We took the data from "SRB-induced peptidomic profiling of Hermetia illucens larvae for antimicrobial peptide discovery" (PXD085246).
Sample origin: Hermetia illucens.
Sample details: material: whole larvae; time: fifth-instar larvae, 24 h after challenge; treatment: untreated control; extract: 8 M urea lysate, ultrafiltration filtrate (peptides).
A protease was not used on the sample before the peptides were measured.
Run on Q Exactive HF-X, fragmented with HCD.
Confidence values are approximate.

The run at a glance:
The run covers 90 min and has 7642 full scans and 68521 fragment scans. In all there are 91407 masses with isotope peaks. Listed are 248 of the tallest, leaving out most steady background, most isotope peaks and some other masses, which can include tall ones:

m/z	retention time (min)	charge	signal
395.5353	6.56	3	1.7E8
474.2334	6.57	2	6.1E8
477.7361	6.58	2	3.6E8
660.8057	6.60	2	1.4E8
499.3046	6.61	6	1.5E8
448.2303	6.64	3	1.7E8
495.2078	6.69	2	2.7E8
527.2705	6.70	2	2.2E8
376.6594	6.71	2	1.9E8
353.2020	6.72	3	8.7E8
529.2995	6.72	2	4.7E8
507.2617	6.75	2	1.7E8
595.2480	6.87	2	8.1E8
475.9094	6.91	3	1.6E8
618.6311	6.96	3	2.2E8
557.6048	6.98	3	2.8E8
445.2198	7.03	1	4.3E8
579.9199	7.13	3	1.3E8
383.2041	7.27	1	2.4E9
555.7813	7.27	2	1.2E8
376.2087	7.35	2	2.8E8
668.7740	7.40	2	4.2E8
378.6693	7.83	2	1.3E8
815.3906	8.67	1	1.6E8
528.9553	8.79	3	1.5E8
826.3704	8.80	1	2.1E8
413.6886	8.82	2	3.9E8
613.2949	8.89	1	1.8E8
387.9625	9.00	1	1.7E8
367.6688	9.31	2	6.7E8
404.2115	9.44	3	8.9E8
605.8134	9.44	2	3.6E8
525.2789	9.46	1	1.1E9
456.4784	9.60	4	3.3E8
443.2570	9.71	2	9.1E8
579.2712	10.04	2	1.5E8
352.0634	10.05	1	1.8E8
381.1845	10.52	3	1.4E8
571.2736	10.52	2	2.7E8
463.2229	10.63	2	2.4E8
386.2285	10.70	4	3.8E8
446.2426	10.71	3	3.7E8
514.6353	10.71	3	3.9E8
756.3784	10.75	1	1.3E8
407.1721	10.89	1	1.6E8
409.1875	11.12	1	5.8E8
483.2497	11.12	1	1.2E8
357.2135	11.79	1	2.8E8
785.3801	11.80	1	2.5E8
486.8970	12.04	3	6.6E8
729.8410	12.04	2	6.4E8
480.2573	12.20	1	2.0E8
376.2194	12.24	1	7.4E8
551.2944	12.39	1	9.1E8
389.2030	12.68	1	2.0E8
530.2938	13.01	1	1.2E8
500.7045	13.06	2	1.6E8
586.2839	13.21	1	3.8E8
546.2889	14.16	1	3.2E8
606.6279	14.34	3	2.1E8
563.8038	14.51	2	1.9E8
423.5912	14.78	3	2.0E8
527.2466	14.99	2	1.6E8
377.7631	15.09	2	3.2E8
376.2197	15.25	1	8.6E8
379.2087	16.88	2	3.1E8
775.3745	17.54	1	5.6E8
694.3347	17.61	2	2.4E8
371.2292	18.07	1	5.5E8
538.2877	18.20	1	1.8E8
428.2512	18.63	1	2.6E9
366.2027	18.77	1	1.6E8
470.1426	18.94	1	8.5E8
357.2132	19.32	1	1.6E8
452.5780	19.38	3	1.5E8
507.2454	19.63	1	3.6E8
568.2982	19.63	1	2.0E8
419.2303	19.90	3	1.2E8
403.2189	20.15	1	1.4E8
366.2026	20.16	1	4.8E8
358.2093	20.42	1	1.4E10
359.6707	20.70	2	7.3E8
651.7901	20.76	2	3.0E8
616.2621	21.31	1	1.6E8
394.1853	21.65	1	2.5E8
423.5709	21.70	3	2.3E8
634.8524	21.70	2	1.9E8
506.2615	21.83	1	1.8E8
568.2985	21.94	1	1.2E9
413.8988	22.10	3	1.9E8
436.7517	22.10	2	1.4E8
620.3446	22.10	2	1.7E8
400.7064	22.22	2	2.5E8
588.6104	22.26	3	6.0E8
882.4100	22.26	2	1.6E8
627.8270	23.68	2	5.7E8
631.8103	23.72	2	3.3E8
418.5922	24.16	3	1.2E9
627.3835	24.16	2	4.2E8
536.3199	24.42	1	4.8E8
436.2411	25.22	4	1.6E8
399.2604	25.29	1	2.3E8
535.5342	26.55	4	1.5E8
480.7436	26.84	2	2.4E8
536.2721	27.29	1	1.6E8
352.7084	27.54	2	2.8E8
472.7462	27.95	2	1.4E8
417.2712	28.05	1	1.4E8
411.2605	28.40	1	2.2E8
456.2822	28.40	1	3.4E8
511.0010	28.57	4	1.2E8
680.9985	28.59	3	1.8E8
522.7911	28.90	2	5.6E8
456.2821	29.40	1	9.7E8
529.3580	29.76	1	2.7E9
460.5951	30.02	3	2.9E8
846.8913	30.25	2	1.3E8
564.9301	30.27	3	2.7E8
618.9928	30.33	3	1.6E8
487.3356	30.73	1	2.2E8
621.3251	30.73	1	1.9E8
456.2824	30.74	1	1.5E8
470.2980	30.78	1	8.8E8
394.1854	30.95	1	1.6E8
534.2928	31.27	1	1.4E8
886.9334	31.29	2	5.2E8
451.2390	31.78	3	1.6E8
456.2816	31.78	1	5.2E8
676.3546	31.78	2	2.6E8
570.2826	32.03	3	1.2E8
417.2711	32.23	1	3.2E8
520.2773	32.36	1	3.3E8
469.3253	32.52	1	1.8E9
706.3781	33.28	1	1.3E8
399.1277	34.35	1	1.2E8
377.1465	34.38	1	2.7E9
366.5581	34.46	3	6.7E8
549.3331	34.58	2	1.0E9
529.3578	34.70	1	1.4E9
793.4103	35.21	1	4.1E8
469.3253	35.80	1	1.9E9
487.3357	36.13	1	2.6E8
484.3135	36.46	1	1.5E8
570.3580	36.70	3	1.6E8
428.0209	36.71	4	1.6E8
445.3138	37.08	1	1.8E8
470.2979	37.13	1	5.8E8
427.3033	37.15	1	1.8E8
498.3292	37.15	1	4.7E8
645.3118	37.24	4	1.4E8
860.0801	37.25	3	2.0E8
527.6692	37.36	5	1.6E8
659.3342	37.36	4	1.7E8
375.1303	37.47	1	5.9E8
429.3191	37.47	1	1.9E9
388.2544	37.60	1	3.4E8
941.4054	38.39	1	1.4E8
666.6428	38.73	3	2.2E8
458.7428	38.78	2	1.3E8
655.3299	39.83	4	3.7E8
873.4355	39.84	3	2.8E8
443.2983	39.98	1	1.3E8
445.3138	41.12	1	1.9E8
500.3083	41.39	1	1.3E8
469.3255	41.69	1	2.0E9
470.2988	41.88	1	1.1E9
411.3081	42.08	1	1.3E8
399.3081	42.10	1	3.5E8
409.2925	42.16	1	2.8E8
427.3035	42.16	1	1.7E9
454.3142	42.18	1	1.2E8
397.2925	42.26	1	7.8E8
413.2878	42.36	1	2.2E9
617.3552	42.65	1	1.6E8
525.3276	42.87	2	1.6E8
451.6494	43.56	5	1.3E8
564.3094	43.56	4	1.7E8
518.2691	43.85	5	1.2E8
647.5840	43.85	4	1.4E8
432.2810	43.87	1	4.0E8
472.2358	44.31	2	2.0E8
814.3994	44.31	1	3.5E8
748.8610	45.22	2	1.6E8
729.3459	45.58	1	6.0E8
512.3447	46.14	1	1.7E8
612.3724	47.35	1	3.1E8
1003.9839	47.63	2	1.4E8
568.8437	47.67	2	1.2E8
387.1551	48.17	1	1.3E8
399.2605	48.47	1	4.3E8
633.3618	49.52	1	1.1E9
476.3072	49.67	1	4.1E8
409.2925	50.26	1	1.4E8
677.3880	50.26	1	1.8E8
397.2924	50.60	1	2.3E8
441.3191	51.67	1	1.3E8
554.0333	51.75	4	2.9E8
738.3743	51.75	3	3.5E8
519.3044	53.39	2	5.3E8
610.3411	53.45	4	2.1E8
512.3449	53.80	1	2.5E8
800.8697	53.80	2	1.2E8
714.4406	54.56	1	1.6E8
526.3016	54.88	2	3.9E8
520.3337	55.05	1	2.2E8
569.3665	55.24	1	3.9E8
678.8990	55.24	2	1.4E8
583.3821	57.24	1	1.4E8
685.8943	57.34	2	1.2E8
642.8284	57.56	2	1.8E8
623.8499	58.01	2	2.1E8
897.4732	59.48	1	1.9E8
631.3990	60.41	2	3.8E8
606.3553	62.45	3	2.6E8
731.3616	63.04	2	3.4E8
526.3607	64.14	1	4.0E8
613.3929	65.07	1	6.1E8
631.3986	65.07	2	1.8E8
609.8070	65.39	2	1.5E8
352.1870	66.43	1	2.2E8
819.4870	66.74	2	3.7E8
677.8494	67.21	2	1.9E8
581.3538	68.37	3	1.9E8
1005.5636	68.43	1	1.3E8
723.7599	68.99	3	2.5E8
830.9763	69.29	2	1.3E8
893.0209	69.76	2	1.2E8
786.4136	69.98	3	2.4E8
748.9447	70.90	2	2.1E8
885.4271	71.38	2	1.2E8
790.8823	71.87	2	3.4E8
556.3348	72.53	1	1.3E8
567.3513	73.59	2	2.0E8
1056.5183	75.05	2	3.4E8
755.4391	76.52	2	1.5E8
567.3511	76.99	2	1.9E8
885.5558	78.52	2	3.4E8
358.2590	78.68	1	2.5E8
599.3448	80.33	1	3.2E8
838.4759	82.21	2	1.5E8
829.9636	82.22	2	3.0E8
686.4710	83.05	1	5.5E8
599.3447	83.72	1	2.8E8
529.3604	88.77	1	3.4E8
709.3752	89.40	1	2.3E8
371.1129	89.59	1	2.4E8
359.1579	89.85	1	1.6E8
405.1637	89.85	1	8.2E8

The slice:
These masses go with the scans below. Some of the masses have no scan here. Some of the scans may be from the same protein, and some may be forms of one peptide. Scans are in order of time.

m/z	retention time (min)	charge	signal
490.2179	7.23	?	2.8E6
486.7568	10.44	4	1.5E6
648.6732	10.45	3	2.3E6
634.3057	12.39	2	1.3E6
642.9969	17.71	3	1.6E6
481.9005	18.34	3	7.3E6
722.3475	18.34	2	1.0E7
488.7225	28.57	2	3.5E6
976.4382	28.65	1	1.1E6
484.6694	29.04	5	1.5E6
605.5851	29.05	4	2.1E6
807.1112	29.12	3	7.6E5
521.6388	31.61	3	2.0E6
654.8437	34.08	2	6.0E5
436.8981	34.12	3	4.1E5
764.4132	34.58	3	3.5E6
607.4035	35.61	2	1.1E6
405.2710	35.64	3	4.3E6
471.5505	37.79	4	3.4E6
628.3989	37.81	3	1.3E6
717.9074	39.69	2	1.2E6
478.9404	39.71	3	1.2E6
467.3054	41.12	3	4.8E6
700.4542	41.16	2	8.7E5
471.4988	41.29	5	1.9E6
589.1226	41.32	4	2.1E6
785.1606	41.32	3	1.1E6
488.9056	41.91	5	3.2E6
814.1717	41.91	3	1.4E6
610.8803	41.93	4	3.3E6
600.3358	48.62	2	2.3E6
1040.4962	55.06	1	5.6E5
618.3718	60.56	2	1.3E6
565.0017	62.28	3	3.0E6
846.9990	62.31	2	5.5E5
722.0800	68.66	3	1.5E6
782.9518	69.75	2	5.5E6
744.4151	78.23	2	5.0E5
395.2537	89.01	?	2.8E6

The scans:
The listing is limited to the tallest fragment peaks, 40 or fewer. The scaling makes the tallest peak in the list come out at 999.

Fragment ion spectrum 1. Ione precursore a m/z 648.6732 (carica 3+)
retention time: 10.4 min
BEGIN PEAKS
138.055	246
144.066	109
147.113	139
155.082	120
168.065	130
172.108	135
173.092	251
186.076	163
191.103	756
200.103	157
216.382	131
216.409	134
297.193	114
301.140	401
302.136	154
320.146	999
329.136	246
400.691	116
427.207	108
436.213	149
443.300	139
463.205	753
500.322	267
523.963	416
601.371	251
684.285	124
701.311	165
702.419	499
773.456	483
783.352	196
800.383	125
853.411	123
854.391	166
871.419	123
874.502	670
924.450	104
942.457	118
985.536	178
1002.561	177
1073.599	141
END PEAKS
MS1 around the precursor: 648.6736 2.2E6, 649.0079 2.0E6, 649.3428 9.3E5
ID: QAKEDEVAAQTATTGPAKK
Estimated confidence: high, 99%
Source protein: Ribosomal protein L19 (HERILL_LOCUS513, A0A7R8UAD2)
Marked peaks: y9 874.502 | y7 702.419 | y8 773.456 | y5 500.322 | internal TA 173.092 | y6 601.371 | b7-NH3 783.352 | y10-NH3 985.536 | y10 1002.561 | b8-NH3 854.391 | b6 701.311 | b2 200.103 | b8++ 436.213 | y11 1073.599 | y1 147.113 | y4 443.300 | a2 172.108 | b7 800.383 | b6-NH3 684.285 | b8 871.419 | b8-H2O 853.411 | internal GP 155.082 | b9 942.457 | b7++ 400.691 | internal PAK 297.193 | b8-H2O++ 427.207 | b9-H2O 924.450

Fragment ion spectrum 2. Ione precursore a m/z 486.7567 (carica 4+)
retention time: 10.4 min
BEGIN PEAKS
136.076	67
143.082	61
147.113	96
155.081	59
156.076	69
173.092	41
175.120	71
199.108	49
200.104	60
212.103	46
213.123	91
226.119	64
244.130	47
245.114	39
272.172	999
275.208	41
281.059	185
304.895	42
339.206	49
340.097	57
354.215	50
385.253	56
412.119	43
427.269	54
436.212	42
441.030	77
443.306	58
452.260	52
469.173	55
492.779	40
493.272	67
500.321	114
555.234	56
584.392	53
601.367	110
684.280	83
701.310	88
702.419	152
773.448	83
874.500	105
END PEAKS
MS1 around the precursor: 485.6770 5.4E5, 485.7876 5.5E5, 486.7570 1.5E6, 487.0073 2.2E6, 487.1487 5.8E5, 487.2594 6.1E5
Same neutral mass as scan 1, at another charge and at about the same time. Shared peaks include scan 1's b6, b8++, y1, y5, y6, y7, y8 and y9.
ID: QAKEDEVAAQTATTGPAKK
Estimated confidence: high, 99%
Source protein: Ribosomal protein L19 (HERILL_LOCUS513, A0A7R8UAD2)
Marked peaks: y7 702.419 | y5 500.321 | y6 601.367 | y9 874.500 | y1 147.113 | b6 701.310 | b6-NH3 684.280 | y8 773.448 | y10-NH3++ 493.272 | internal GPA 226.119 | b2 200.104 | internal GPAK 354.215 | b8++ 436.212 | y2 275.208 | y10-H2O++ 492.779

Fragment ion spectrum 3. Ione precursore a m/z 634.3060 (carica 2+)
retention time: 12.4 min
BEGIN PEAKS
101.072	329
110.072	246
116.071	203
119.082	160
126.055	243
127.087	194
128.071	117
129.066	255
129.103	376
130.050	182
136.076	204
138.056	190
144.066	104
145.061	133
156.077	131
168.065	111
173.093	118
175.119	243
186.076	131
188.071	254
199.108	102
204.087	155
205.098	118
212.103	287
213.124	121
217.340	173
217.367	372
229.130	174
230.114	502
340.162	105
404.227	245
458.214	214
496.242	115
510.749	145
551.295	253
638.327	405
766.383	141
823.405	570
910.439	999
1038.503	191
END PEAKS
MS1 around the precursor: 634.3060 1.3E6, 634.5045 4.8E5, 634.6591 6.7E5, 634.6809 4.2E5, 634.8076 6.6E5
ID: GATQSGQSFGATR
Estimated confidence: high, 99%
Source protein: Transgelin (HERILL_LOCUS1192, A0A7R8UBU0)
Marked peaks: y9 910.439 | y8 823.405 | b3 230.114 | y6 638.327 | a2 101.072 | b3-H2O 212.103 | b2 129.066 | y5 551.295 | y4 404.227 | y1 175.119 | y10 1038.503 | y10-H2O++ 510.749 | y7 766.383 | internal SG 145.061 | internal FG 205.098 | internal AT 173.093 | b4-H2O 340.162

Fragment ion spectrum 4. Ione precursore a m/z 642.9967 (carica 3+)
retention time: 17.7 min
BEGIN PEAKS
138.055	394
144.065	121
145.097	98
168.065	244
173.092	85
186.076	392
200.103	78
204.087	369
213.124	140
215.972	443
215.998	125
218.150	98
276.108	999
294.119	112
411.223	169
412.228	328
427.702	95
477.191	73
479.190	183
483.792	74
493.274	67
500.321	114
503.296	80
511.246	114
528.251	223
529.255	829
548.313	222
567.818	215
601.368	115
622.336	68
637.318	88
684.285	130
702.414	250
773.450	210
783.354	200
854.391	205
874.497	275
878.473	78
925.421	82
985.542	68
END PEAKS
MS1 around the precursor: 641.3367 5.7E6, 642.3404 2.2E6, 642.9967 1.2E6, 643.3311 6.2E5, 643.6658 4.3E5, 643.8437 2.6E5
Relative to scan 2, this peptide measures about 17.03 Da lighter. Recurring here: scan 2's y5, y6, y7, y8 and y9. Moved by the same mass, divided by the ion's charge: scan 2's b6 to 684.285, b8++ to 427.702.
ID: (pyro)-QAKEDEVAAQTATTGPAKK
Estimated confidence: high, 99%
Source protein: Ribosomal protein L19 (HERILL_LOCUS513, A0A7R8UAD2)
Marked peaks: y9 874.497 | y7 702.414 | y8 773.450 | b8 854.391 | b7 783.354 | b6 684.285 | y6 601.368 | y5 500.321 | b8++ 427.702 | precursor-NH3+++ 637.318 | b9 925.421 | y10-NH3 985.542 | y10-NH3++ 493.274

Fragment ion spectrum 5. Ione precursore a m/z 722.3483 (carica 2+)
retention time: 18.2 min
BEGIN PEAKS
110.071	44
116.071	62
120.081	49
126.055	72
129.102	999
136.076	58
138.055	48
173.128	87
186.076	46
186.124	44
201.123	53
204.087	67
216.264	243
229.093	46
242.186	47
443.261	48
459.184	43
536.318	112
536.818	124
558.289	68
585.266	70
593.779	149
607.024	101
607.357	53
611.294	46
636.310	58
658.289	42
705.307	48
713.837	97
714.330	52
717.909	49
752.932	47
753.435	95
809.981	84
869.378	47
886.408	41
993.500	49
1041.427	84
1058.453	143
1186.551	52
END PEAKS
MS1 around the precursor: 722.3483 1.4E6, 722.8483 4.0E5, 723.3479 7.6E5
ID: SGIKGDYSGKNNGF
Estimated confidence: high, 99%
Source protein: Peptidase S1 domain-containing protein (HERILL_LOCUS11338, A0A7R8YYA0)
Marked peaks: y11++ 593.779 | y10 1058.453 | precursor-NH3++ 713.837 | y10-NH3 1041.427 | y11-NH3++ 585.266 | b6 558.289 | immonium Y 136.076 | y6 636.310 | y11 1186.551 | b10 993.500 | immonium F 120.081 | b5 443.261 | y8-NH3 869.378 | b12++ 611.294 | y8 886.408

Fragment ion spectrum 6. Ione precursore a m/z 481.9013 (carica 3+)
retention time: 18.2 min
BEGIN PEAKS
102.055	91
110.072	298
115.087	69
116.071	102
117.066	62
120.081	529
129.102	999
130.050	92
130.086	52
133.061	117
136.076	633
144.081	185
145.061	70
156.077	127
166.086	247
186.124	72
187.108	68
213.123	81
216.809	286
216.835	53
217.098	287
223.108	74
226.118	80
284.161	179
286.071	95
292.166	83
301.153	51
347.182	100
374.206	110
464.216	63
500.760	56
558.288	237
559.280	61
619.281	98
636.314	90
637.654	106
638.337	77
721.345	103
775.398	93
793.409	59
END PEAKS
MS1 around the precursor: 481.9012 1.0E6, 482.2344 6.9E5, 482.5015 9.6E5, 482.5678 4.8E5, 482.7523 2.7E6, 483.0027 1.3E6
ID: SGIKGDYSGKNNGF
Estimated confidence: fairly high, 90%
Source protein: Peptidase S1 domain-containing protein (HERILL_LOCUS11338, A0A7R8YYA0)
Marked peaks: immonium Y 136.076 | immonium F 120.081 | y1 166.086 | b6 558.288 | b7 721.345 | y6-NH3 619.281 | y6 636.314 | y2 223.108 | b2 145.061 | internal KGDY 464.216 | a2 117.066 | internal KGD 301.153

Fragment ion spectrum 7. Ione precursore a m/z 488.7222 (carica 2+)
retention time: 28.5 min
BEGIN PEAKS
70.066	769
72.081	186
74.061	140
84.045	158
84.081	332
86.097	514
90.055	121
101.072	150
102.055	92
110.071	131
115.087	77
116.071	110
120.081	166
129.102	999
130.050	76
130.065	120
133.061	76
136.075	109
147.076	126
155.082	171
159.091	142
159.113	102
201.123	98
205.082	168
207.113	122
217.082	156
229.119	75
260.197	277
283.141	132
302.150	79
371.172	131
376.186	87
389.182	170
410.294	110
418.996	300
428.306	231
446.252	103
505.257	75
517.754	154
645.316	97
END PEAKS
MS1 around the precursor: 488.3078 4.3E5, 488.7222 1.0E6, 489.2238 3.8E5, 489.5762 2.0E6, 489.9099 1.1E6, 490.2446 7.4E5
ID: PGFSPGQTDA
Estimated confidence: high, 99%
Source protein: Peptidase S1 domain-containing protein (HERILL_LOCUS11338, A0A7R8YYA0)
Marked peaks: immonium P 70.066 | b2 155.082 | b4 389.182 | y2 205.082 | immonium F 120.081 | immonium Q-NH3 84.045 | immonium Q 101.072 | immonium T 74.061 | internal PGQ 283.141 | b4-H2O 371.172 | y1 90.055 | b3 302.150

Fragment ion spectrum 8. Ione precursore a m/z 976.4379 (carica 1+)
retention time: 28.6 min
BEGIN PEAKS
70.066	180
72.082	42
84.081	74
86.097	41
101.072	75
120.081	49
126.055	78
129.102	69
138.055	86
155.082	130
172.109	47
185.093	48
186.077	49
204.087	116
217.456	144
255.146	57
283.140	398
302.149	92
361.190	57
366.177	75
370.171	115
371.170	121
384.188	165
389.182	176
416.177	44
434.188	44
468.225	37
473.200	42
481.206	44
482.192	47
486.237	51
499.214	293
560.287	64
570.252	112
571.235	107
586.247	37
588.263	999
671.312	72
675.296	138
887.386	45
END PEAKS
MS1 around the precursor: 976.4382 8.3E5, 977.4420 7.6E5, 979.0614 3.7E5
Same neutral mass as scan 7, at another charge and at about the same time. Shared peaks include scan 7's b2, b3 and b4.
ID: PGFSPGQTDA
Estimated confidence: high, 99%
Source protein: Peptidase S1 domain-containing protein (HERILL_LOCUS11338, A0A7R8YYA0)
Marked peaks: y6 588.263 | internal PGQ 283.140 | internal PGQTD 499.214 | immonium P 70.066 | b4 389.182 | internal PGQT 384.188 | y7 675.296 | b2 155.082 | internal SPGQ 370.171 | y6-H2O 570.252 | y6-NH3 571.235 | b3 302.149 | immonium Q 101.072 | b7 671.312 | a4 361.190 | b5 486.237 | immonium F 120.081 | internal SP 185.093 | b9 887.386 | y4 434.188 | y4-H2O 416.177 | y5-H2O 473.200 | b5-H2O 468.225

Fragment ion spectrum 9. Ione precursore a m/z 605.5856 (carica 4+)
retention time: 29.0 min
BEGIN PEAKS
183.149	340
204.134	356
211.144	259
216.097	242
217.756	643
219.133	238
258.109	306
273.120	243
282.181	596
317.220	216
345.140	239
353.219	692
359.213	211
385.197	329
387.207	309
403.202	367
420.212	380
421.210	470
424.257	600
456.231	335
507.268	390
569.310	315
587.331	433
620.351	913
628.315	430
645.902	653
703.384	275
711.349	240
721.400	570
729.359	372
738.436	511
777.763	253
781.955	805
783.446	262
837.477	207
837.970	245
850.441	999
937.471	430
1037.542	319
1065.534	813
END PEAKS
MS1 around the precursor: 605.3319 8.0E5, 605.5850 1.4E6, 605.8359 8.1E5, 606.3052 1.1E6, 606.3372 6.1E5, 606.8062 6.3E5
ID: AGTNRGATQSGQSFGATRKILLGK
Estimated confidence: fairly high, 90%
Source protein: Transgelin (HERILL_LOCUS1192, A0A7R8UBU0)
Marked peaks: y15++ 781.955 | y12++ 645.902 | y14++ 738.436 | b7 628.315 | b9-H2O++ 420.212 | b8 729.359 | y2 204.134 | y23+++ 783.446 | internal GTN 273.120 | b8-H2O 711.349 | y3 317.220 | y16-NH3++ 837.477

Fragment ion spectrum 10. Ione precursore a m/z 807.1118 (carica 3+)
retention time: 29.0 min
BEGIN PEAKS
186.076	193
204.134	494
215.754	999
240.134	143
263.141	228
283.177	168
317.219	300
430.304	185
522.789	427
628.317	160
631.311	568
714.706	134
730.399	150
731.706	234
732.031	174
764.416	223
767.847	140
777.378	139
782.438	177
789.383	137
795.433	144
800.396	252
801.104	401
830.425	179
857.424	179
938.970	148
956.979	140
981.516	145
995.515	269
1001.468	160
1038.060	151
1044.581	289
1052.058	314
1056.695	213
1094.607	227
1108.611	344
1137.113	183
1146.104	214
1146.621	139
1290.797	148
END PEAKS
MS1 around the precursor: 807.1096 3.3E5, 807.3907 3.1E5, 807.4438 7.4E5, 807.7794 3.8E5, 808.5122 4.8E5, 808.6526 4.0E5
Same neutral mass as scan 9, in a different charge state and at about the same time. Recurring here: scan 9's b7, y2 and y3.
ID: AGTNRGATQSGQSFGATRKILLGK
Estimated confidence: fairly high, 90%
Source protein: Transgelin (HERILL_LOCUS1192, A0A7R8UBU0)
Marked peaks: y2 204.134 | precursor-H2O+++ 801.104 | b22++ 1108.611 | b21++ 1052.058 | y3 317.219 | b20++ 995.515 | y10 1056.695 | y4 430.304 | b23++ 1137.113 | b9 857.424 | b7 628.317 | y12 1290.797 | b19++ 938.970

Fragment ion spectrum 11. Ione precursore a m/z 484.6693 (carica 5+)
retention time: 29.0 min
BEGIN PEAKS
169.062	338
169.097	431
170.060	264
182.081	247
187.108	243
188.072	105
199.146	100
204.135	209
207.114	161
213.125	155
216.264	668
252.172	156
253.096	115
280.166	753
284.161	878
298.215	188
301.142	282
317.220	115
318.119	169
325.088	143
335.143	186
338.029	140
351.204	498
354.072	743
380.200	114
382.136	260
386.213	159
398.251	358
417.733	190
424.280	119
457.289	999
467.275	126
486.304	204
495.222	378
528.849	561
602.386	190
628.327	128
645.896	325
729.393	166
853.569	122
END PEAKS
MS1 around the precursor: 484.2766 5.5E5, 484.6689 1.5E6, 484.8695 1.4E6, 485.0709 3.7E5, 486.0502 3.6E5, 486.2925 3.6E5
The same neutral mass as scan 9, in a different charge state and at about the same time. Recurring here: scan 9's b7, y2, y3 and y12++.
ID: AGTNRGATQSGQSFGATRKILLGK
Estimated confidence: fairly high, 90%
Source protein: Transgelin (HERILL_LOCUS1192, A0A7R8UBU0)
Marked peaks: y10++ 528.849 | y12++ 645.896 | y2-NH3 187.108 | y2 204.135 | y11++ 602.386 | b7 628.327 | y3 317.220

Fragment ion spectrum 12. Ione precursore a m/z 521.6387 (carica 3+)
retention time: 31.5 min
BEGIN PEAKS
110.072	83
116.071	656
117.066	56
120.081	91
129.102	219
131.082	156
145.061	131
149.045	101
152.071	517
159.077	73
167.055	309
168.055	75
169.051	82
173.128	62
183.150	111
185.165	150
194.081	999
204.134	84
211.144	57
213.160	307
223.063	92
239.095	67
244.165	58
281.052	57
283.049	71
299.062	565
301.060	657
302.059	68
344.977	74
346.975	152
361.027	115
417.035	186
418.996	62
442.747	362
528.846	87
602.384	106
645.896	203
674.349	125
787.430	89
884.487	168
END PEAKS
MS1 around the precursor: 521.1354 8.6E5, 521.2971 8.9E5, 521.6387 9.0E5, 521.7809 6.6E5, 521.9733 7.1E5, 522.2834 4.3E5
Relative to scan 11, the neutral mass is about 856.42 Da lighter. Shared peaks include that scan's y2, y10++, y11++ and y12++.
ID: SGQSFGATRKILLGK
Estimated confidence: fairly high, 90%
Source protein: Transgelin (HERILL_LOCUS1192, A0A7R8UBU0)
Marked peaks: y1-H2O 129.102 | y12++ 645.896 | b2 145.061 | y11++ 602.384 | immonium F 120.081 | y10++ 528.846 | y2 204.134 | a2 117.066

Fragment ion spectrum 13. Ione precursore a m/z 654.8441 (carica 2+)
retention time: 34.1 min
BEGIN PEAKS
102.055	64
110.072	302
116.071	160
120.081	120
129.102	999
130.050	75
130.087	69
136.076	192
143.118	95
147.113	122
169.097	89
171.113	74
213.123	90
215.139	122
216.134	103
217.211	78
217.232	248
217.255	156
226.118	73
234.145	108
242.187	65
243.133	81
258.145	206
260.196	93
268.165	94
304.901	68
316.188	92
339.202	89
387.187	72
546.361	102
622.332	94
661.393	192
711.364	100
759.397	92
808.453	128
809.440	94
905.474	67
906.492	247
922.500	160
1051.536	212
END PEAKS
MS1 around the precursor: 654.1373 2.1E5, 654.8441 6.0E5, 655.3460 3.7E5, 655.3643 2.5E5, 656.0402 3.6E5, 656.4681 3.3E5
ID: SGIENFDASKLK
Estimated confidence: high, 99%
Source protein: Thymosin beta (HERILL_LOCUS14099, A0A7R8V4W5)
Marked peaks: y1-H2O 129.102 | y9 1051.536 | b3 258.145 | y6 661.393 | y8 922.500 | y7 808.453 | y1 147.113 | immonium F 120.081 | y5 546.361 | y2 260.196 | b4 387.187 | y1-NH3 130.087 | y8-NH3 905.474 | y2-H2O 242.187 | immonium E 102.055

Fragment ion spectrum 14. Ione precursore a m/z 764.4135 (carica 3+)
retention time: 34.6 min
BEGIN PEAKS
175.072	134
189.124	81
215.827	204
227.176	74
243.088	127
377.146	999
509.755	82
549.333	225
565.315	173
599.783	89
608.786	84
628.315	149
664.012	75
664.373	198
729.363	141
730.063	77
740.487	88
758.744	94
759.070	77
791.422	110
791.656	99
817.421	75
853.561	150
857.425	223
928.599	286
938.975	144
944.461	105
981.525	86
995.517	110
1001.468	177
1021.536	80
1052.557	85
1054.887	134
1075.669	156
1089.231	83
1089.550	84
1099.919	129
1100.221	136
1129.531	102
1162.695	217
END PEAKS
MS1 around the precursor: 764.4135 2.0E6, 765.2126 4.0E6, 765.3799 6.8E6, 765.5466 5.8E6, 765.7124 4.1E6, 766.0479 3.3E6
Against scan 9, the neutral mass is about 128.09 Da lighter. Recurring here: scan 9's b7 and b8. Moved by the same mass: that scan's y3 to 189.124 (y2 here).
ID: AGTNRGATQSGQSFGATRKILLG
Estimated confidence: high, 99%
Source protein: Transgelin (HERILL_LOCUS1192, A0A7R8UBU0)
Marked peaks: y9 928.599 | b9 857.425 | y11 1162.695 | b11 1001.468 | y10 1075.669 | y8-H2O 853.561 | b7 628.315 | b19++ 938.975 | b8 729.363 | b20++ 995.517 | b10 944.461 | b12 1129.531 | precursor-NH3+++ 758.744 | b13-H2O++ 599.783 | b13++ 608.786 | y2 189.124

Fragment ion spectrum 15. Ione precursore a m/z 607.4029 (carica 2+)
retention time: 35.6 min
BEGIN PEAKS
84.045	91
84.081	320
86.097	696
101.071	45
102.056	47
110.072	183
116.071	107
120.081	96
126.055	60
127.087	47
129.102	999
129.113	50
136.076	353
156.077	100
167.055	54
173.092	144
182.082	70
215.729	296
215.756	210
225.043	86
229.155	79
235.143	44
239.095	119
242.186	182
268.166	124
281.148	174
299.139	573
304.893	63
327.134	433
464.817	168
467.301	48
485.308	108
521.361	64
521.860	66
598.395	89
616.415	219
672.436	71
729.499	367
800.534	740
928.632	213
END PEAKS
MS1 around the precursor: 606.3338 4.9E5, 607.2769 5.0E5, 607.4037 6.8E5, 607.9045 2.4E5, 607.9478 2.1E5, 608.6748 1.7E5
ID: ATLKAISIRLK
Estimated confidence: high, 99%
Source protein: ATP synthase subunit gamma (HERILL_LOCUS341, A0A7R8UA68)
Marked peaks: y1-H2O 129.102 | y7 800.534 | immonium L/I 86.097 | y6 729.499 | immonium K-NH3 84.081 | y5 616.415 | y8 928.632 | y2-H2O 242.186 | y8++ 464.817 | b2 173.092 | b3-H2O 268.166 | b5 485.308 | b6 598.395 | y9++ 13C 521.860 | y9++ 521.361 | immonium R 129.113 | b5-H2O 467.301

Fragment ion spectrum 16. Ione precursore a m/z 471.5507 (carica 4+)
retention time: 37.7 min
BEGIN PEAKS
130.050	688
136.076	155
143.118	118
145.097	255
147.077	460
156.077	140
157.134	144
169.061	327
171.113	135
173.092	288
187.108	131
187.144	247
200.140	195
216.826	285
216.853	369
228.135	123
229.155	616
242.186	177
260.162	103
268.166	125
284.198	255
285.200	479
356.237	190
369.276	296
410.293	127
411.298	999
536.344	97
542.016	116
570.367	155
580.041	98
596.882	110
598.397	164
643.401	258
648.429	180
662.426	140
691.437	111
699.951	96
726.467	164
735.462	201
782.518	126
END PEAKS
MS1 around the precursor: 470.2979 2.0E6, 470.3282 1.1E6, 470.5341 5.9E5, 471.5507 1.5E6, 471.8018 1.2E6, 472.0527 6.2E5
ID: ATLKAISIRLKSVKNIQ
Estimated confidence: fairly high, 90%
Source protein: ATP synthase subunit gamma (HERILL_LOCUS341, A0A7R8UA68)
Marked peaks: y1-NH3 130.050 | y1 147.077 | b2 173.092 | y11++ 643.401 | a2 145.097 | y13++ 735.462 | b6 598.397 | y13-H2O++ 726.467 | b3-H2O 268.166 | b15+++ 542.016 | b13++ 691.437 | y2 260.162 | y12++ 699.951

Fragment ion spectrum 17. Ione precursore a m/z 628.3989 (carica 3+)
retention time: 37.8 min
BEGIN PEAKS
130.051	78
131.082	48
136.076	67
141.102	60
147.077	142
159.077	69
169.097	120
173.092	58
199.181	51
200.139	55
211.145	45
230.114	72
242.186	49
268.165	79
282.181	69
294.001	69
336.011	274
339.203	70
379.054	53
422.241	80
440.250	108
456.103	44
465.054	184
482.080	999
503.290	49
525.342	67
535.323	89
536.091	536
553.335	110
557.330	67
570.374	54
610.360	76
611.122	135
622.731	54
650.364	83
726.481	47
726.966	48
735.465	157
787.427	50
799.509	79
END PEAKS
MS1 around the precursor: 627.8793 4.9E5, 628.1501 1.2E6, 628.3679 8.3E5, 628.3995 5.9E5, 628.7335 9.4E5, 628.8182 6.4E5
The same neutral mass as scan 16, at another charge and at about the same time. Recurring here: scan 16's b2, y1 and y13++.
ID: ATLKAISIRLKSVKNIQ
Estimated confidence: fairly high, 90%
Source protein: ATP synthase subunit gamma (HERILL_LOCUS341, A0A7R8UA68)
Marked peaks: y13++ 735.465 | y1 147.077 | b3-H2O 268.165 | y14++ 799.509 | y1-NH3 130.051 | b10-H2O++ 525.342 | b2 173.092 | precursor-NH3+++ 622.731

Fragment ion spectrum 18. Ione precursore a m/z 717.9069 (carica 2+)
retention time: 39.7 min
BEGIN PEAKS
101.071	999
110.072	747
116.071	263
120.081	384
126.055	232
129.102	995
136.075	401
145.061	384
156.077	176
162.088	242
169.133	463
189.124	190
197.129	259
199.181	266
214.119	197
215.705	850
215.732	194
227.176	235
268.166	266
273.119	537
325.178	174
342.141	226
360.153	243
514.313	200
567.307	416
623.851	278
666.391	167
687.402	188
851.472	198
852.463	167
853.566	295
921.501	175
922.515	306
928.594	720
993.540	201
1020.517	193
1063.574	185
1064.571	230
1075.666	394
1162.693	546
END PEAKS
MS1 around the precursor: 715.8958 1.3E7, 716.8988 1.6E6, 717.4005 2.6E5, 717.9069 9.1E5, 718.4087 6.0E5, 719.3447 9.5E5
Relative to scan 14, the neutral mass is about 856.42 Da lighter. The peaks in common include scan 14's y2, y9, y10 and y11. Shifted by that mass, divided by the ion's charge: scan 14's b12 to 273.119 (b3 here), b20++ to 567.307 (b11++ here).
ID: SGQSFGATRKILLG
Estimated confidence: high, 99%
Source protein: Transgelin (HERILL_LOCUS1192, A0A7R8UBU0)
Marked peaks: immonium Q 101.071 | y9 928.594 | y11 1162.693 | b3 273.119 | b11++ 567.307 | y10 1075.666 | b2 145.061 | immonium F 120.081 | y8-H2O 853.566 | b12++ 623.851 | b4 360.153 | b4-H2O 342.141 | b10 1020.517 | y2 189.124

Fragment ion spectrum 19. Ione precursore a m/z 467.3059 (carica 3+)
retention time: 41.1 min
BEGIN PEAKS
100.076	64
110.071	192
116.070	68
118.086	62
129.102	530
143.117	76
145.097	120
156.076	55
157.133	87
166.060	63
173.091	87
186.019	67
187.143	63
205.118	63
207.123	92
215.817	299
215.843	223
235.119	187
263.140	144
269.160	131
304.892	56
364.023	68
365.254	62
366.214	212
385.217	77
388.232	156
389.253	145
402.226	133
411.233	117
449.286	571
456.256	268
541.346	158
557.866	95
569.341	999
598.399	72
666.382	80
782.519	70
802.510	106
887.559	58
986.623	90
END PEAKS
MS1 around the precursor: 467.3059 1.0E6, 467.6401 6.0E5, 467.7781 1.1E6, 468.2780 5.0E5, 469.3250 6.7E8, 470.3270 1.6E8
Against scan 15, the neutral mass is about 186.10 Da heavier. Shared peaks include that scan's b2. Moved by the same mass, divided by the ion's charge: that scan's y5 to 802.510 (y7 here), y7 to 986.623 (y9 here), y8++ to 557.866 (y10++ here).
ID: ATLKAISIRLKSV
Estimated confidence: fairly high, 90%
Source protein: ATP synthase subunit gamma (HERILL_LOCUS341, A0A7R8UA68)
Marked peaks: a2 145.097 | y7 802.510 | y10++ 557.866 | y9 986.623 | b2 173.091 | y1-H2O 100.076 | y2 205.118 | y1 118.086

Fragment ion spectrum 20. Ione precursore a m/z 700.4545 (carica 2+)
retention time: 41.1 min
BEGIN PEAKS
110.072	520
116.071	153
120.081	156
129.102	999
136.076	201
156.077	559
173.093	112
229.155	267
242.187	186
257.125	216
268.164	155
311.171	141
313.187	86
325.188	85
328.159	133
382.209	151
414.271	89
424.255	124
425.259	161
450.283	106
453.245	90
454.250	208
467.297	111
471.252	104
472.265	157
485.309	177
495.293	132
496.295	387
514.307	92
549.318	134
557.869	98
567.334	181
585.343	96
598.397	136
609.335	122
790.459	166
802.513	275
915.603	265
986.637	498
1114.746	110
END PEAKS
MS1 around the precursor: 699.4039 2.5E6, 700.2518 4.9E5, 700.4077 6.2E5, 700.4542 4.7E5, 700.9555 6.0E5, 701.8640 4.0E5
The same neutral mass as scan 19, in a different charge state and at about the same time. The peaks in common include that scan's b2, y7, y9 and y10++.
ID: ATLKAISIRLKSV
Estimated confidence: fairly high, 90%
Source protein: ATP synthase subunit gamma (HERILL_LOCUS341, A0A7R8UA68)
Marked peaks: y9 986.637 | y7 802.513 | y8 915.603 | b5 485.309 | b3-H2O 268.164 | b6 598.397 | b2 173.093 | b5-H2O 467.297 | y10 1114.746 | y10++ 557.869 | b4 414.271

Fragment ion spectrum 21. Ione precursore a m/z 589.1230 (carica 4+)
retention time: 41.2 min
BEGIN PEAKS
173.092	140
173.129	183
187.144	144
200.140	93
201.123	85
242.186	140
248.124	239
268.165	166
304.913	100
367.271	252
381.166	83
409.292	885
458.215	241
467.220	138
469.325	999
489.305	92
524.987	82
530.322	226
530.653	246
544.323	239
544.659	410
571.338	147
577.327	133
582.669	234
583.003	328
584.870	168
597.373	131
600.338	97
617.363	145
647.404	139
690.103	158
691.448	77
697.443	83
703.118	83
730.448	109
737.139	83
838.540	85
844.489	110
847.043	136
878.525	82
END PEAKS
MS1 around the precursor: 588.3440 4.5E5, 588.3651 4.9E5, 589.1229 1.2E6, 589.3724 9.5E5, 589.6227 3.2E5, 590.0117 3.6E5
Compared with scan 16, the neutral mass is about 470.29 Da heavier. The peaks in common include scan 16's b2 and b13++. Moved by the same mass: that scan's y1 to 617.363 (y5 here), y2 to 730.448 (y6 here).
ID: ATLKAISIRLKSVKNIQKITQ
Estimated confidence: fairly high, 90%
Source protein: ATP synthase subunit gamma (HERILL_LOCUS341, A0A7R8UA68)
Marked peaks: y2 248.124 | precursor-NH3++++ 584.870 | b3-H2O 268.165 | y18+++ 690.103 | y10-NH3++ 571.338 | y5 617.363 | b2 173.092 | y17+++ 647.404 | y7 844.489 | y6 730.448 | y5-NH3 600.338 | y4 489.305 | b13++ 691.448

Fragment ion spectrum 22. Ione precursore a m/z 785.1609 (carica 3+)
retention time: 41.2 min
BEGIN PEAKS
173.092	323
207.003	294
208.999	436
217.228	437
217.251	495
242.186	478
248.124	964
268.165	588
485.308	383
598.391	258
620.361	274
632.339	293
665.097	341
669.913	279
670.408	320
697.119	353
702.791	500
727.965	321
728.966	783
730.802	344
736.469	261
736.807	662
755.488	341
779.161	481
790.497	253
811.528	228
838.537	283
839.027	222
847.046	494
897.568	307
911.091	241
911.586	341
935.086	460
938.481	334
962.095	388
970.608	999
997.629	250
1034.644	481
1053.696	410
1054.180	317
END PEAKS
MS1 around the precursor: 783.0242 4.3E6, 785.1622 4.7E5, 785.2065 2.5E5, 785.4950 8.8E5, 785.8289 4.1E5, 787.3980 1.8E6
Relative to scan 17, the neutral mass is about 470.29 Da heavier. Shared peaks include that scan's b2. Shifted by that mass, divided by the ion's charge: that scan's y13++ to 970.608 (y17++ here), y14++ to 1034.644 (y18++ here).
ID: ATLKAISIRLKSVKNIQKITQ
Estimated confidence: fairly high, 90%
Source protein: ATP synthase subunit gamma (HERILL_LOCUS341, A0A7R8UA68)
Marked peaks: y17++ 970.608 | y2 248.124 | b3-H2O 268.165 | precursor-H2O+++ 779.161 | y18++ 1034.644 | y16++ 935.086 | y17-NH3++ 962.095 | b5 485.308 | b14++ 755.488 | b2 173.092 | b6 598.391

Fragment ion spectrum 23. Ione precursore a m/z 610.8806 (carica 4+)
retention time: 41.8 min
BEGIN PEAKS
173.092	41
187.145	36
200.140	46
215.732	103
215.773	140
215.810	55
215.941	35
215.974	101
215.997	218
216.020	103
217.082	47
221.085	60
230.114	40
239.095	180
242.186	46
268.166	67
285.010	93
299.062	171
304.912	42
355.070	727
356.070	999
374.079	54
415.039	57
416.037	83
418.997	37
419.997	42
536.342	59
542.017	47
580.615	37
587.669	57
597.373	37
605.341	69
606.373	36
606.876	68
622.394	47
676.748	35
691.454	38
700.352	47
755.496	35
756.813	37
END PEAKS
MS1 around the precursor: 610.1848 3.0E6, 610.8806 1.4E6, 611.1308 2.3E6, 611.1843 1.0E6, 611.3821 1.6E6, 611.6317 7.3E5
ID: ATLKAISIRLKSVKNIQKITQS
Estimated confidence: low, 60%
Source protein: ATP synthase subunit gamma (HERILL_LOCUS341, A0A7R8UA68), if the peptide is right
Marked peaks: b3-H2O 268.166 | b15+++ 542.017 | y2-NH3 217.082 | b17+++ 622.394 | b2 173.092 | b13++ 691.454 | y20+++ 756.813 | precursor-H2O++++ 606.373 | b14++ 755.496

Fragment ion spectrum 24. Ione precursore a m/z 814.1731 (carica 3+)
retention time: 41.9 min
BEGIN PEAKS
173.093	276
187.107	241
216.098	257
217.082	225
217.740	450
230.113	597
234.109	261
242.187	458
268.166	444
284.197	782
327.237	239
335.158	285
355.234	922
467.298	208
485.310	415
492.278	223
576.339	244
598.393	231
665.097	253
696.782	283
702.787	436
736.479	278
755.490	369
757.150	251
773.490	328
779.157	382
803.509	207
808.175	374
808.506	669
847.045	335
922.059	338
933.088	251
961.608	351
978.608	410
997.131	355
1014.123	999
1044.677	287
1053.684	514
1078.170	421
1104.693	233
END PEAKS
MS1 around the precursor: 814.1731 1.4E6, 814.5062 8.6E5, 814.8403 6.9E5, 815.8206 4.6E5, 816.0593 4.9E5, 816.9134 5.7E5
Compared with scan 21, this peptide measures about 87.03 Da heavier. The peaks in common include scan 21's b2. Moved by the same mass: that scan's y2 to 335.158 (y3 here), y4 to 576.339 (y5 here).
ID: ATLKAISIRLKSVKNIQKITQS
Estimated confidence: fairly high, 90%
Source protein: ATP synthase subunit gamma (HERILL_LOCUS341, A0A7R8UA68)
Marked peaks: y18++ 1014.123 | precursor-NH3+++ 808.506 | internal TQ 230.113 | b19++ 1053.684 | internal LK 242.187 | b3-H2O 268.166 | y19++ 1078.170 | b5 485.310 | y17++ 978.608 | precursor-H2O+++ 808.175 | b14++ 755.490 | b18++ 997.131 | y16++ 922.059 | b19-H2O++ 1044.677 | y3 335.158 | b2 173.093 | y2 234.109 | y2-H2O 216.098 | b17++ 933.088 | y5 576.339 | internal SV 187.107 | b6 598.393 | y2-NH3 217.082 | b5-H2O 467.298 | b15-H2O++ 803.509

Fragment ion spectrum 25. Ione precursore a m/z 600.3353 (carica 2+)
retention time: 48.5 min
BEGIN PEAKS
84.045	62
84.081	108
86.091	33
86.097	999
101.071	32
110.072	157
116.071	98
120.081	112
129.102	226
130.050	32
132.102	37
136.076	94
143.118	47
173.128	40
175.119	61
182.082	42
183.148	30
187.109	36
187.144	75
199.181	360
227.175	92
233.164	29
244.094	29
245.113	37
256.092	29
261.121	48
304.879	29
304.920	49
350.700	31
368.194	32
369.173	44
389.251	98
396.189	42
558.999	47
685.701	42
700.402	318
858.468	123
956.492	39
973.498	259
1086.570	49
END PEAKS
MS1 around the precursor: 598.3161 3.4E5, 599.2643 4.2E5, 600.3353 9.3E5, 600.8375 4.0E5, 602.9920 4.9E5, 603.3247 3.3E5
ID: ILDGTPVDTLR
Estimated confidence: high, 98%
Source protein: Peptidase S1 domain-containing protein (HERILL_LOCUS11338, A0A7R8YYA0)
Marked peaks: immonium L/I 86.097 | a2 199.181 | y6 700.402 | y9 973.498 | y8 858.468 | y3 389.251 | b2 227.175 | y1 175.119 | y10 1086.570 | y6++ 350.700

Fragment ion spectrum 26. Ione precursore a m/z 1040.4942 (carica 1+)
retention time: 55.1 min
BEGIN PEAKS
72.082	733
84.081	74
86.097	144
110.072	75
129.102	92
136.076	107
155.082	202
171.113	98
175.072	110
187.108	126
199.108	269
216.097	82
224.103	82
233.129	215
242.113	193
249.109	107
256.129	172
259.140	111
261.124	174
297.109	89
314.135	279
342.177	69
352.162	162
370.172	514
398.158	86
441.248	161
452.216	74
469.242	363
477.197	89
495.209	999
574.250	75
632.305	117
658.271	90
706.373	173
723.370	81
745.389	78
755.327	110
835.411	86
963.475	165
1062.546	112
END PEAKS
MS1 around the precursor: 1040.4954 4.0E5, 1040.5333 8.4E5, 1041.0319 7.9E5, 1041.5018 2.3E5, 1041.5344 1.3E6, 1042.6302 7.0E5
ID: SVVPYPTDY
Estimated confidence: high, 99%
Source protein: Peptidase S1 domain-containing protein (HERILL_LOCUS11338, A0A7R8YYA0)
Marked peaks: y4 495.209 | immonium V 72.082 | internal PTD 314.135 | b2 187.108 | y6 755.327 | immonium Y 136.076 | y5 658.271 | y4-H2O 477.197 | y2 297.109 | y3 398.158 | internal PYPTD 574.250
Another precursor seems to contribute: SSVPGSQVYLVQESRTITE (2+, m/z 1040.53): b2 175.072 | y2 249.109 | y6 706.373 | y7 835.411 | y8 963.475 | y9 1062.546

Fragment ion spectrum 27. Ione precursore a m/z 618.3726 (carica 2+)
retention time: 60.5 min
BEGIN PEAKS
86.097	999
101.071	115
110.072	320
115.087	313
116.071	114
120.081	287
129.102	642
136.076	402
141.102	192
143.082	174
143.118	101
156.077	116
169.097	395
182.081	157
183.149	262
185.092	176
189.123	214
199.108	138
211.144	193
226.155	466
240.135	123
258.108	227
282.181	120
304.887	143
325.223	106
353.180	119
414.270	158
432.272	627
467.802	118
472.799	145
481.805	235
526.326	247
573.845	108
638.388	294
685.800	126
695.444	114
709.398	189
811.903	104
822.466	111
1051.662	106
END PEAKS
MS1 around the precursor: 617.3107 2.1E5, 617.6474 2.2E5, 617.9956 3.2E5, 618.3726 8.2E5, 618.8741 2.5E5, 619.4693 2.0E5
ID: (ac)-AAPALKDLPKVA
Estimated confidence: high, 99%
Source protein: Thymosin beta (HERILL_LOCUS14099, A0A7R8V4W5)
Marked peaks: immonium L/I 86.097 | internal PALKDL 638.388 | y10++ 526.326 | y2 189.123 | b7 709.398 | b2 185.092 | y4 414.270 | internal APA 240.135 | internal PAL 282.181 | b4 353.180 | b8 822.466 | b11++ 573.845 | y10 1051.662 | internal PKV 325.223

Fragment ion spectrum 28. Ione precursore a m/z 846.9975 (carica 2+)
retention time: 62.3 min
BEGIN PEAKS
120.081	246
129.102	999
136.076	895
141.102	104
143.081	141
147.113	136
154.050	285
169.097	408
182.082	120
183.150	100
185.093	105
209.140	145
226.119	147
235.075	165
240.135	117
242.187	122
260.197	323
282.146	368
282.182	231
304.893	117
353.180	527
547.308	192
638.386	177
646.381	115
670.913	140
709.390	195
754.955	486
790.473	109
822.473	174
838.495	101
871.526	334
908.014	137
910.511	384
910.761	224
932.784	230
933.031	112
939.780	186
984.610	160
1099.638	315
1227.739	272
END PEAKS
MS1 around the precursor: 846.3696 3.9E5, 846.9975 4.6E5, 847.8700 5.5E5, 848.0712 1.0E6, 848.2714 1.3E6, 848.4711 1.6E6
Compared with scan 27, this peptide measures about 457.25 Da heavier. Recurring here: scan 27's b2, b4, b7 and b8. Shifted by that mass, divided by the ion's charge: that scan's y2 to 646.381 (y6 here), y4 to 871.526 (y8 here), y10++ to 754.955 (y14++ here).
ID: (ac)-AAPALKDLPKVATDLK
Estimated confidence: high, 99%
Source protein: Thymosin beta (HERILL_LOCUS14099, A0A7R8V4W5)
Marked peaks: y1-H2O 129.102 | b4 353.180 | y14++ 754.955 | internal AP 169.097 | b3 282.146 | y8 871.526 | y2 260.197 | y10 1099.638 | y11 1227.739 | internal PAL 282.182 | b7 709.390 | y5 547.308 | internal PALKDL 638.386 | b8 822.473 | y9 984.610 | y12++ 670.913 | y1 147.113 | y2-H2O 242.187 | internal APA 240.135 | y6 646.381 | y15++ 790.473 | b2 185.093 | internal AP-CO 141.102 | precursor-NH3++ 838.495

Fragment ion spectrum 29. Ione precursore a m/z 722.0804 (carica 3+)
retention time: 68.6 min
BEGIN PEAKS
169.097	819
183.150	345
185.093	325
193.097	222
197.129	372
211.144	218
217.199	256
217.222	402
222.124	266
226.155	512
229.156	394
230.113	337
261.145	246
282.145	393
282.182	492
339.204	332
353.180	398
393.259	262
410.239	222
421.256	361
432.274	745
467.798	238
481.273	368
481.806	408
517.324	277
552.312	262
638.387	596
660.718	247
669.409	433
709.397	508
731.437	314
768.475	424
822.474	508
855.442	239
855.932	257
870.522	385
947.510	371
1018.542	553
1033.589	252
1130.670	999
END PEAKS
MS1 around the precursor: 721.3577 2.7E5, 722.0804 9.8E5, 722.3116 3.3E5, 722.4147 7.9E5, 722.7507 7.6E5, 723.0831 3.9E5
Relative to scan 28, the neutral mass is about 471.24 Da heavier. Recurring here: that scan's b2, b3, b4, b7 and b8. Moved by the same mass: that scan's y2 to 731.437 (y6 here), y5 to 1018.542 (y9 here).
ID: (ac)-AAPALKDLPKVATDLKTQLE
Estimated confidence: fairly high, 90%
Source protein: Thymosin beta (HERILL_LOCUS14099, A0A7R8V4W5)
Marked peaks: internal PALKDL 638.387 | y9 1018.542 | b7 709.397 | b8 822.474 | internal PAL 282.182 | b4 353.180 | b3 282.145 | y8 947.510 | b2 185.093 | y6 731.437 | y18+++ 660.718 | y2 261.145

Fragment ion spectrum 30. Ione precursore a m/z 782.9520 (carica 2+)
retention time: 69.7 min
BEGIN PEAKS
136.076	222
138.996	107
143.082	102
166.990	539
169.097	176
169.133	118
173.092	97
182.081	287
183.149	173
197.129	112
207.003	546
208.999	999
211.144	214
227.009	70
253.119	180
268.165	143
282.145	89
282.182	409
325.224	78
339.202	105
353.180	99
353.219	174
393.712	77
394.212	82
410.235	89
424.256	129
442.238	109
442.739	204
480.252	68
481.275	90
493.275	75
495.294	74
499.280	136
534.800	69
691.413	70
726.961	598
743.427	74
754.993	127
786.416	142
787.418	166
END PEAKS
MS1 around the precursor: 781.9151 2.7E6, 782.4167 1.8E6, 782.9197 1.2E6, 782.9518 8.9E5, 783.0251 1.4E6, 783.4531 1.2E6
ID: (ac)-AAPALKDLPKVATDL
Estimated confidence: low, 45%
Source protein: Thymosin beta (HERILL_LOCUS14099, A0A7R8V4W5), if the peptide is right
Marked peaks: b4 353.180 | b3 282.145 | y7 743.427

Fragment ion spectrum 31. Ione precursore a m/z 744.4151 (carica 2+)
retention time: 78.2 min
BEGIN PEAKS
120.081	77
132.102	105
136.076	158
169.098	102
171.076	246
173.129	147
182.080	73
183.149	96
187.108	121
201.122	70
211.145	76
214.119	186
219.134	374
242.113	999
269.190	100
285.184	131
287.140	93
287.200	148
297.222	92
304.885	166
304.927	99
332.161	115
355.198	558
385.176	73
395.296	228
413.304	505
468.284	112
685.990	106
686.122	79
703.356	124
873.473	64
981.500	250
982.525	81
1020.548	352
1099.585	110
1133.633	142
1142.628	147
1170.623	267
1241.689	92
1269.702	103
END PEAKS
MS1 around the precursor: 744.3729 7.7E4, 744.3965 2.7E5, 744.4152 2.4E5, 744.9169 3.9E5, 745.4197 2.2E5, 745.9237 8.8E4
ID: (ac)-AGALIFERAQAVSL
Estimated confidence: high, 99%
Source protein: PCI domain-containing protein (HERILL_LOCUS10503, A0A7R8UVI7)
Marked peaks: b3 242.113 | b4 355.198 | y2 219.134 | y9 1020.548 | b11 1170.623 | b2 171.076 | a3 214.119 | a11 1142.628 | y10 1133.633 | internal VS 187.108 | b5 468.284 | b10 1099.585 | y1 132.102 | b12 1269.702 | internal VS-H2O 169.098 | immonium F 120.081 | y2-H2O 201.122 | y8 873.473

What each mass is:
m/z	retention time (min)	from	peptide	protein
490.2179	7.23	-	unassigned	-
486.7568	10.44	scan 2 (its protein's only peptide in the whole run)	QAKEDEVAAQTATTGPAKK	Ribosomal protein L19 (A0A7R8UAD2) (rests on one peptide)
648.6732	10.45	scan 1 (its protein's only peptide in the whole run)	QAKEDEVAAQTATTGPAKK	Ribosomal protein L19 (A0A7R8UAD2) (rests on one peptide)
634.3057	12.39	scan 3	GATQSGQSFGATR	Transgelin (A0A7R8UBU0)
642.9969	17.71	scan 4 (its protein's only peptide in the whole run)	(pyro)-QAKEDEVAAQTATTGPAKK	Ribosomal protein L19 (A0A7R8UAD2) (rests on one peptide)
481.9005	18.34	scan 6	SGIKGDYSGKNNGF	Peptidase S1 domain-containing protein (A0A7R8YYA0)
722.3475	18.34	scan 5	SGIKGDYSGKNNGF	Peptidase S1 domain-containing protein (A0A7R8YYA0)
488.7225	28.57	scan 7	PGFSPGQTDA	Peptidase S1 domain-containing protein (A0A7R8YYA0)
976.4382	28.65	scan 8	PGFSPGQTDA	Peptidase S1 domain-containing protein (A0A7R8YYA0)
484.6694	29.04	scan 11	AGTNRGATQSGQSFGATRKILLGK	Transgelin (A0A7R8UBU0)
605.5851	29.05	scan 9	AGTNRGATQSGQSFGATRKILLGK	Transgelin (A0A7R8UBU0)
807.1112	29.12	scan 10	AGTNRGATQSGQSFGATRKILLGK	Transgelin (A0A7R8UBU0)
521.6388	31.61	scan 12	SGQSFGATRKILLGK	Transgelin (A0A7R8UBU0)
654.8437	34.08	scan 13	SGIENFDASKLK	Thymosin beta (A0A7R8V4W5)
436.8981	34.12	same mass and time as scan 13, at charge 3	SGIENFDASKLK	Thymosin beta (A0A7R8V4W5)
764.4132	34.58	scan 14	AGTNRGATQSGQSFGATRKILLG	Transgelin (A0A7R8UBU0)
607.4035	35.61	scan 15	ATLKAISIRLK	ATP synthase subunit gamma (A0A7R8UA68)
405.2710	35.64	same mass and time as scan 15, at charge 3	ATLKAISIRLK	ATP synthase subunit gamma (A0A7R8UA68)
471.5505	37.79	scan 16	ATLKAISIRLKSVKNIQ	ATP synthase subunit gamma (A0A7R8UA68)
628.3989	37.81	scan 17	ATLKAISIRLKSVKNIQ	ATP synthase subunit gamma (A0A7R8UA68)
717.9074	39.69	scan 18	SGQSFGATRKILLG	Transgelin (A0A7R8UBU0)
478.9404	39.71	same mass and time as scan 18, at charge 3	SGQSFGATRKILLG	Transgelin (A0A7R8UBU0)
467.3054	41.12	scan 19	ATLKAISIRLKSV	ATP synthase subunit gamma (A0A7R8UA68)
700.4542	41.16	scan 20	ATLKAISIRLKSV	ATP synthase subunit gamma (A0A7R8UA68)
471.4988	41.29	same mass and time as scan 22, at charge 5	ATLKAISIRLKSVKNIQKITQ	ATP synthase subunit gamma (A0A7R8UA68)
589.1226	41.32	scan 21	ATLKAISIRLKSVKNIQKITQ	ATP synthase subunit gamma (A0A7R8UA68)
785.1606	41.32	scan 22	ATLKAISIRLKSVKNIQKITQ	ATP synthase subunit gamma (A0A7R8UA68)
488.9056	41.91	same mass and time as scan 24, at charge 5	ATLKAISIRLKSVKNIQKITQS	ATP synthase subunit gamma (A0A7R8UA68)
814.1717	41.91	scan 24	ATLKAISIRLKSVKNIQKITQS	ATP synthase subunit gamma (A0A7R8UA68)
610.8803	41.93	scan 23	ATLKAISIRLKSVKNIQKITQS (uncertain)	ATP synthase subunit gamma (A0A7R8UA68), if the peptide is right
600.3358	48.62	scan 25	ILDGTPVDTLR	Peptidase S1 domain-containing protein (A0A7R8YYA0)
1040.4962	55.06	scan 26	SVVPYPTDY	Peptidase S1 domain-containing protein (A0A7R8YYA0)
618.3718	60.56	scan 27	(ac)-AAPALKDLPKVA	Thymosin beta (A0A7R8V4W5)
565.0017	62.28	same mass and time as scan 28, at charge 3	(ac)-AAPALKDLPKVATDLK	Thymosin beta (A0A7R8V4W5)
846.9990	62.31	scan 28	(ac)-AAPALKDLPKVATDLK	Thymosin beta (A0A7R8V4W5)
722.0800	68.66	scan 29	(ac)-AAPALKDLPKVATDLKTQLE	Thymosin beta (A0A7R8V4W5)
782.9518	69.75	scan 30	(ac)-AAPALKDLPKVATDL (only a guess)	Thymosin beta (A0A7R8V4W5), if the peptide is right
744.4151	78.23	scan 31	(ac)-AGALIFERAQAVSL	PCI domain-containing protein (A0A7R8UVI7)
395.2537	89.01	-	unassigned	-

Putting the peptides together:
- Scans 3, 9, 10, 11, 12, 14 and 18: 5 peptides of Transgelin (HERILL_LOCUS1192, A0A7R8UBU0). These scans cover residues 164-187 of its 187 residues.
- Scans 5, 6, 7, 8, 25 and 26: 4 peptides of Peptidase S1 domain-containing protein (HERILL_LOCUS11338, A0A7R8YYA0). These scans cover residues 29-39, 104-112, 136-149 and 153-162 of its 263 residues.
- Scans 13, 27, 28 and 29: 4 peptides of Thymosin beta (HERILL_LOCUS14099, A0A7R8V4W5). These scans cover residues 2-21 and 132-143 of its 165 residues. Scan 30 may belong here too.
- Scans 15, 16, 17, 19, 20, 21, 22 and 24: 5 peptides of ATP synthase subunit gamma (HERILL_LOCUS341, A0A7R8UA68). These scans cover residues 2-23 of its 272 residues. Scan 23 may belong here too.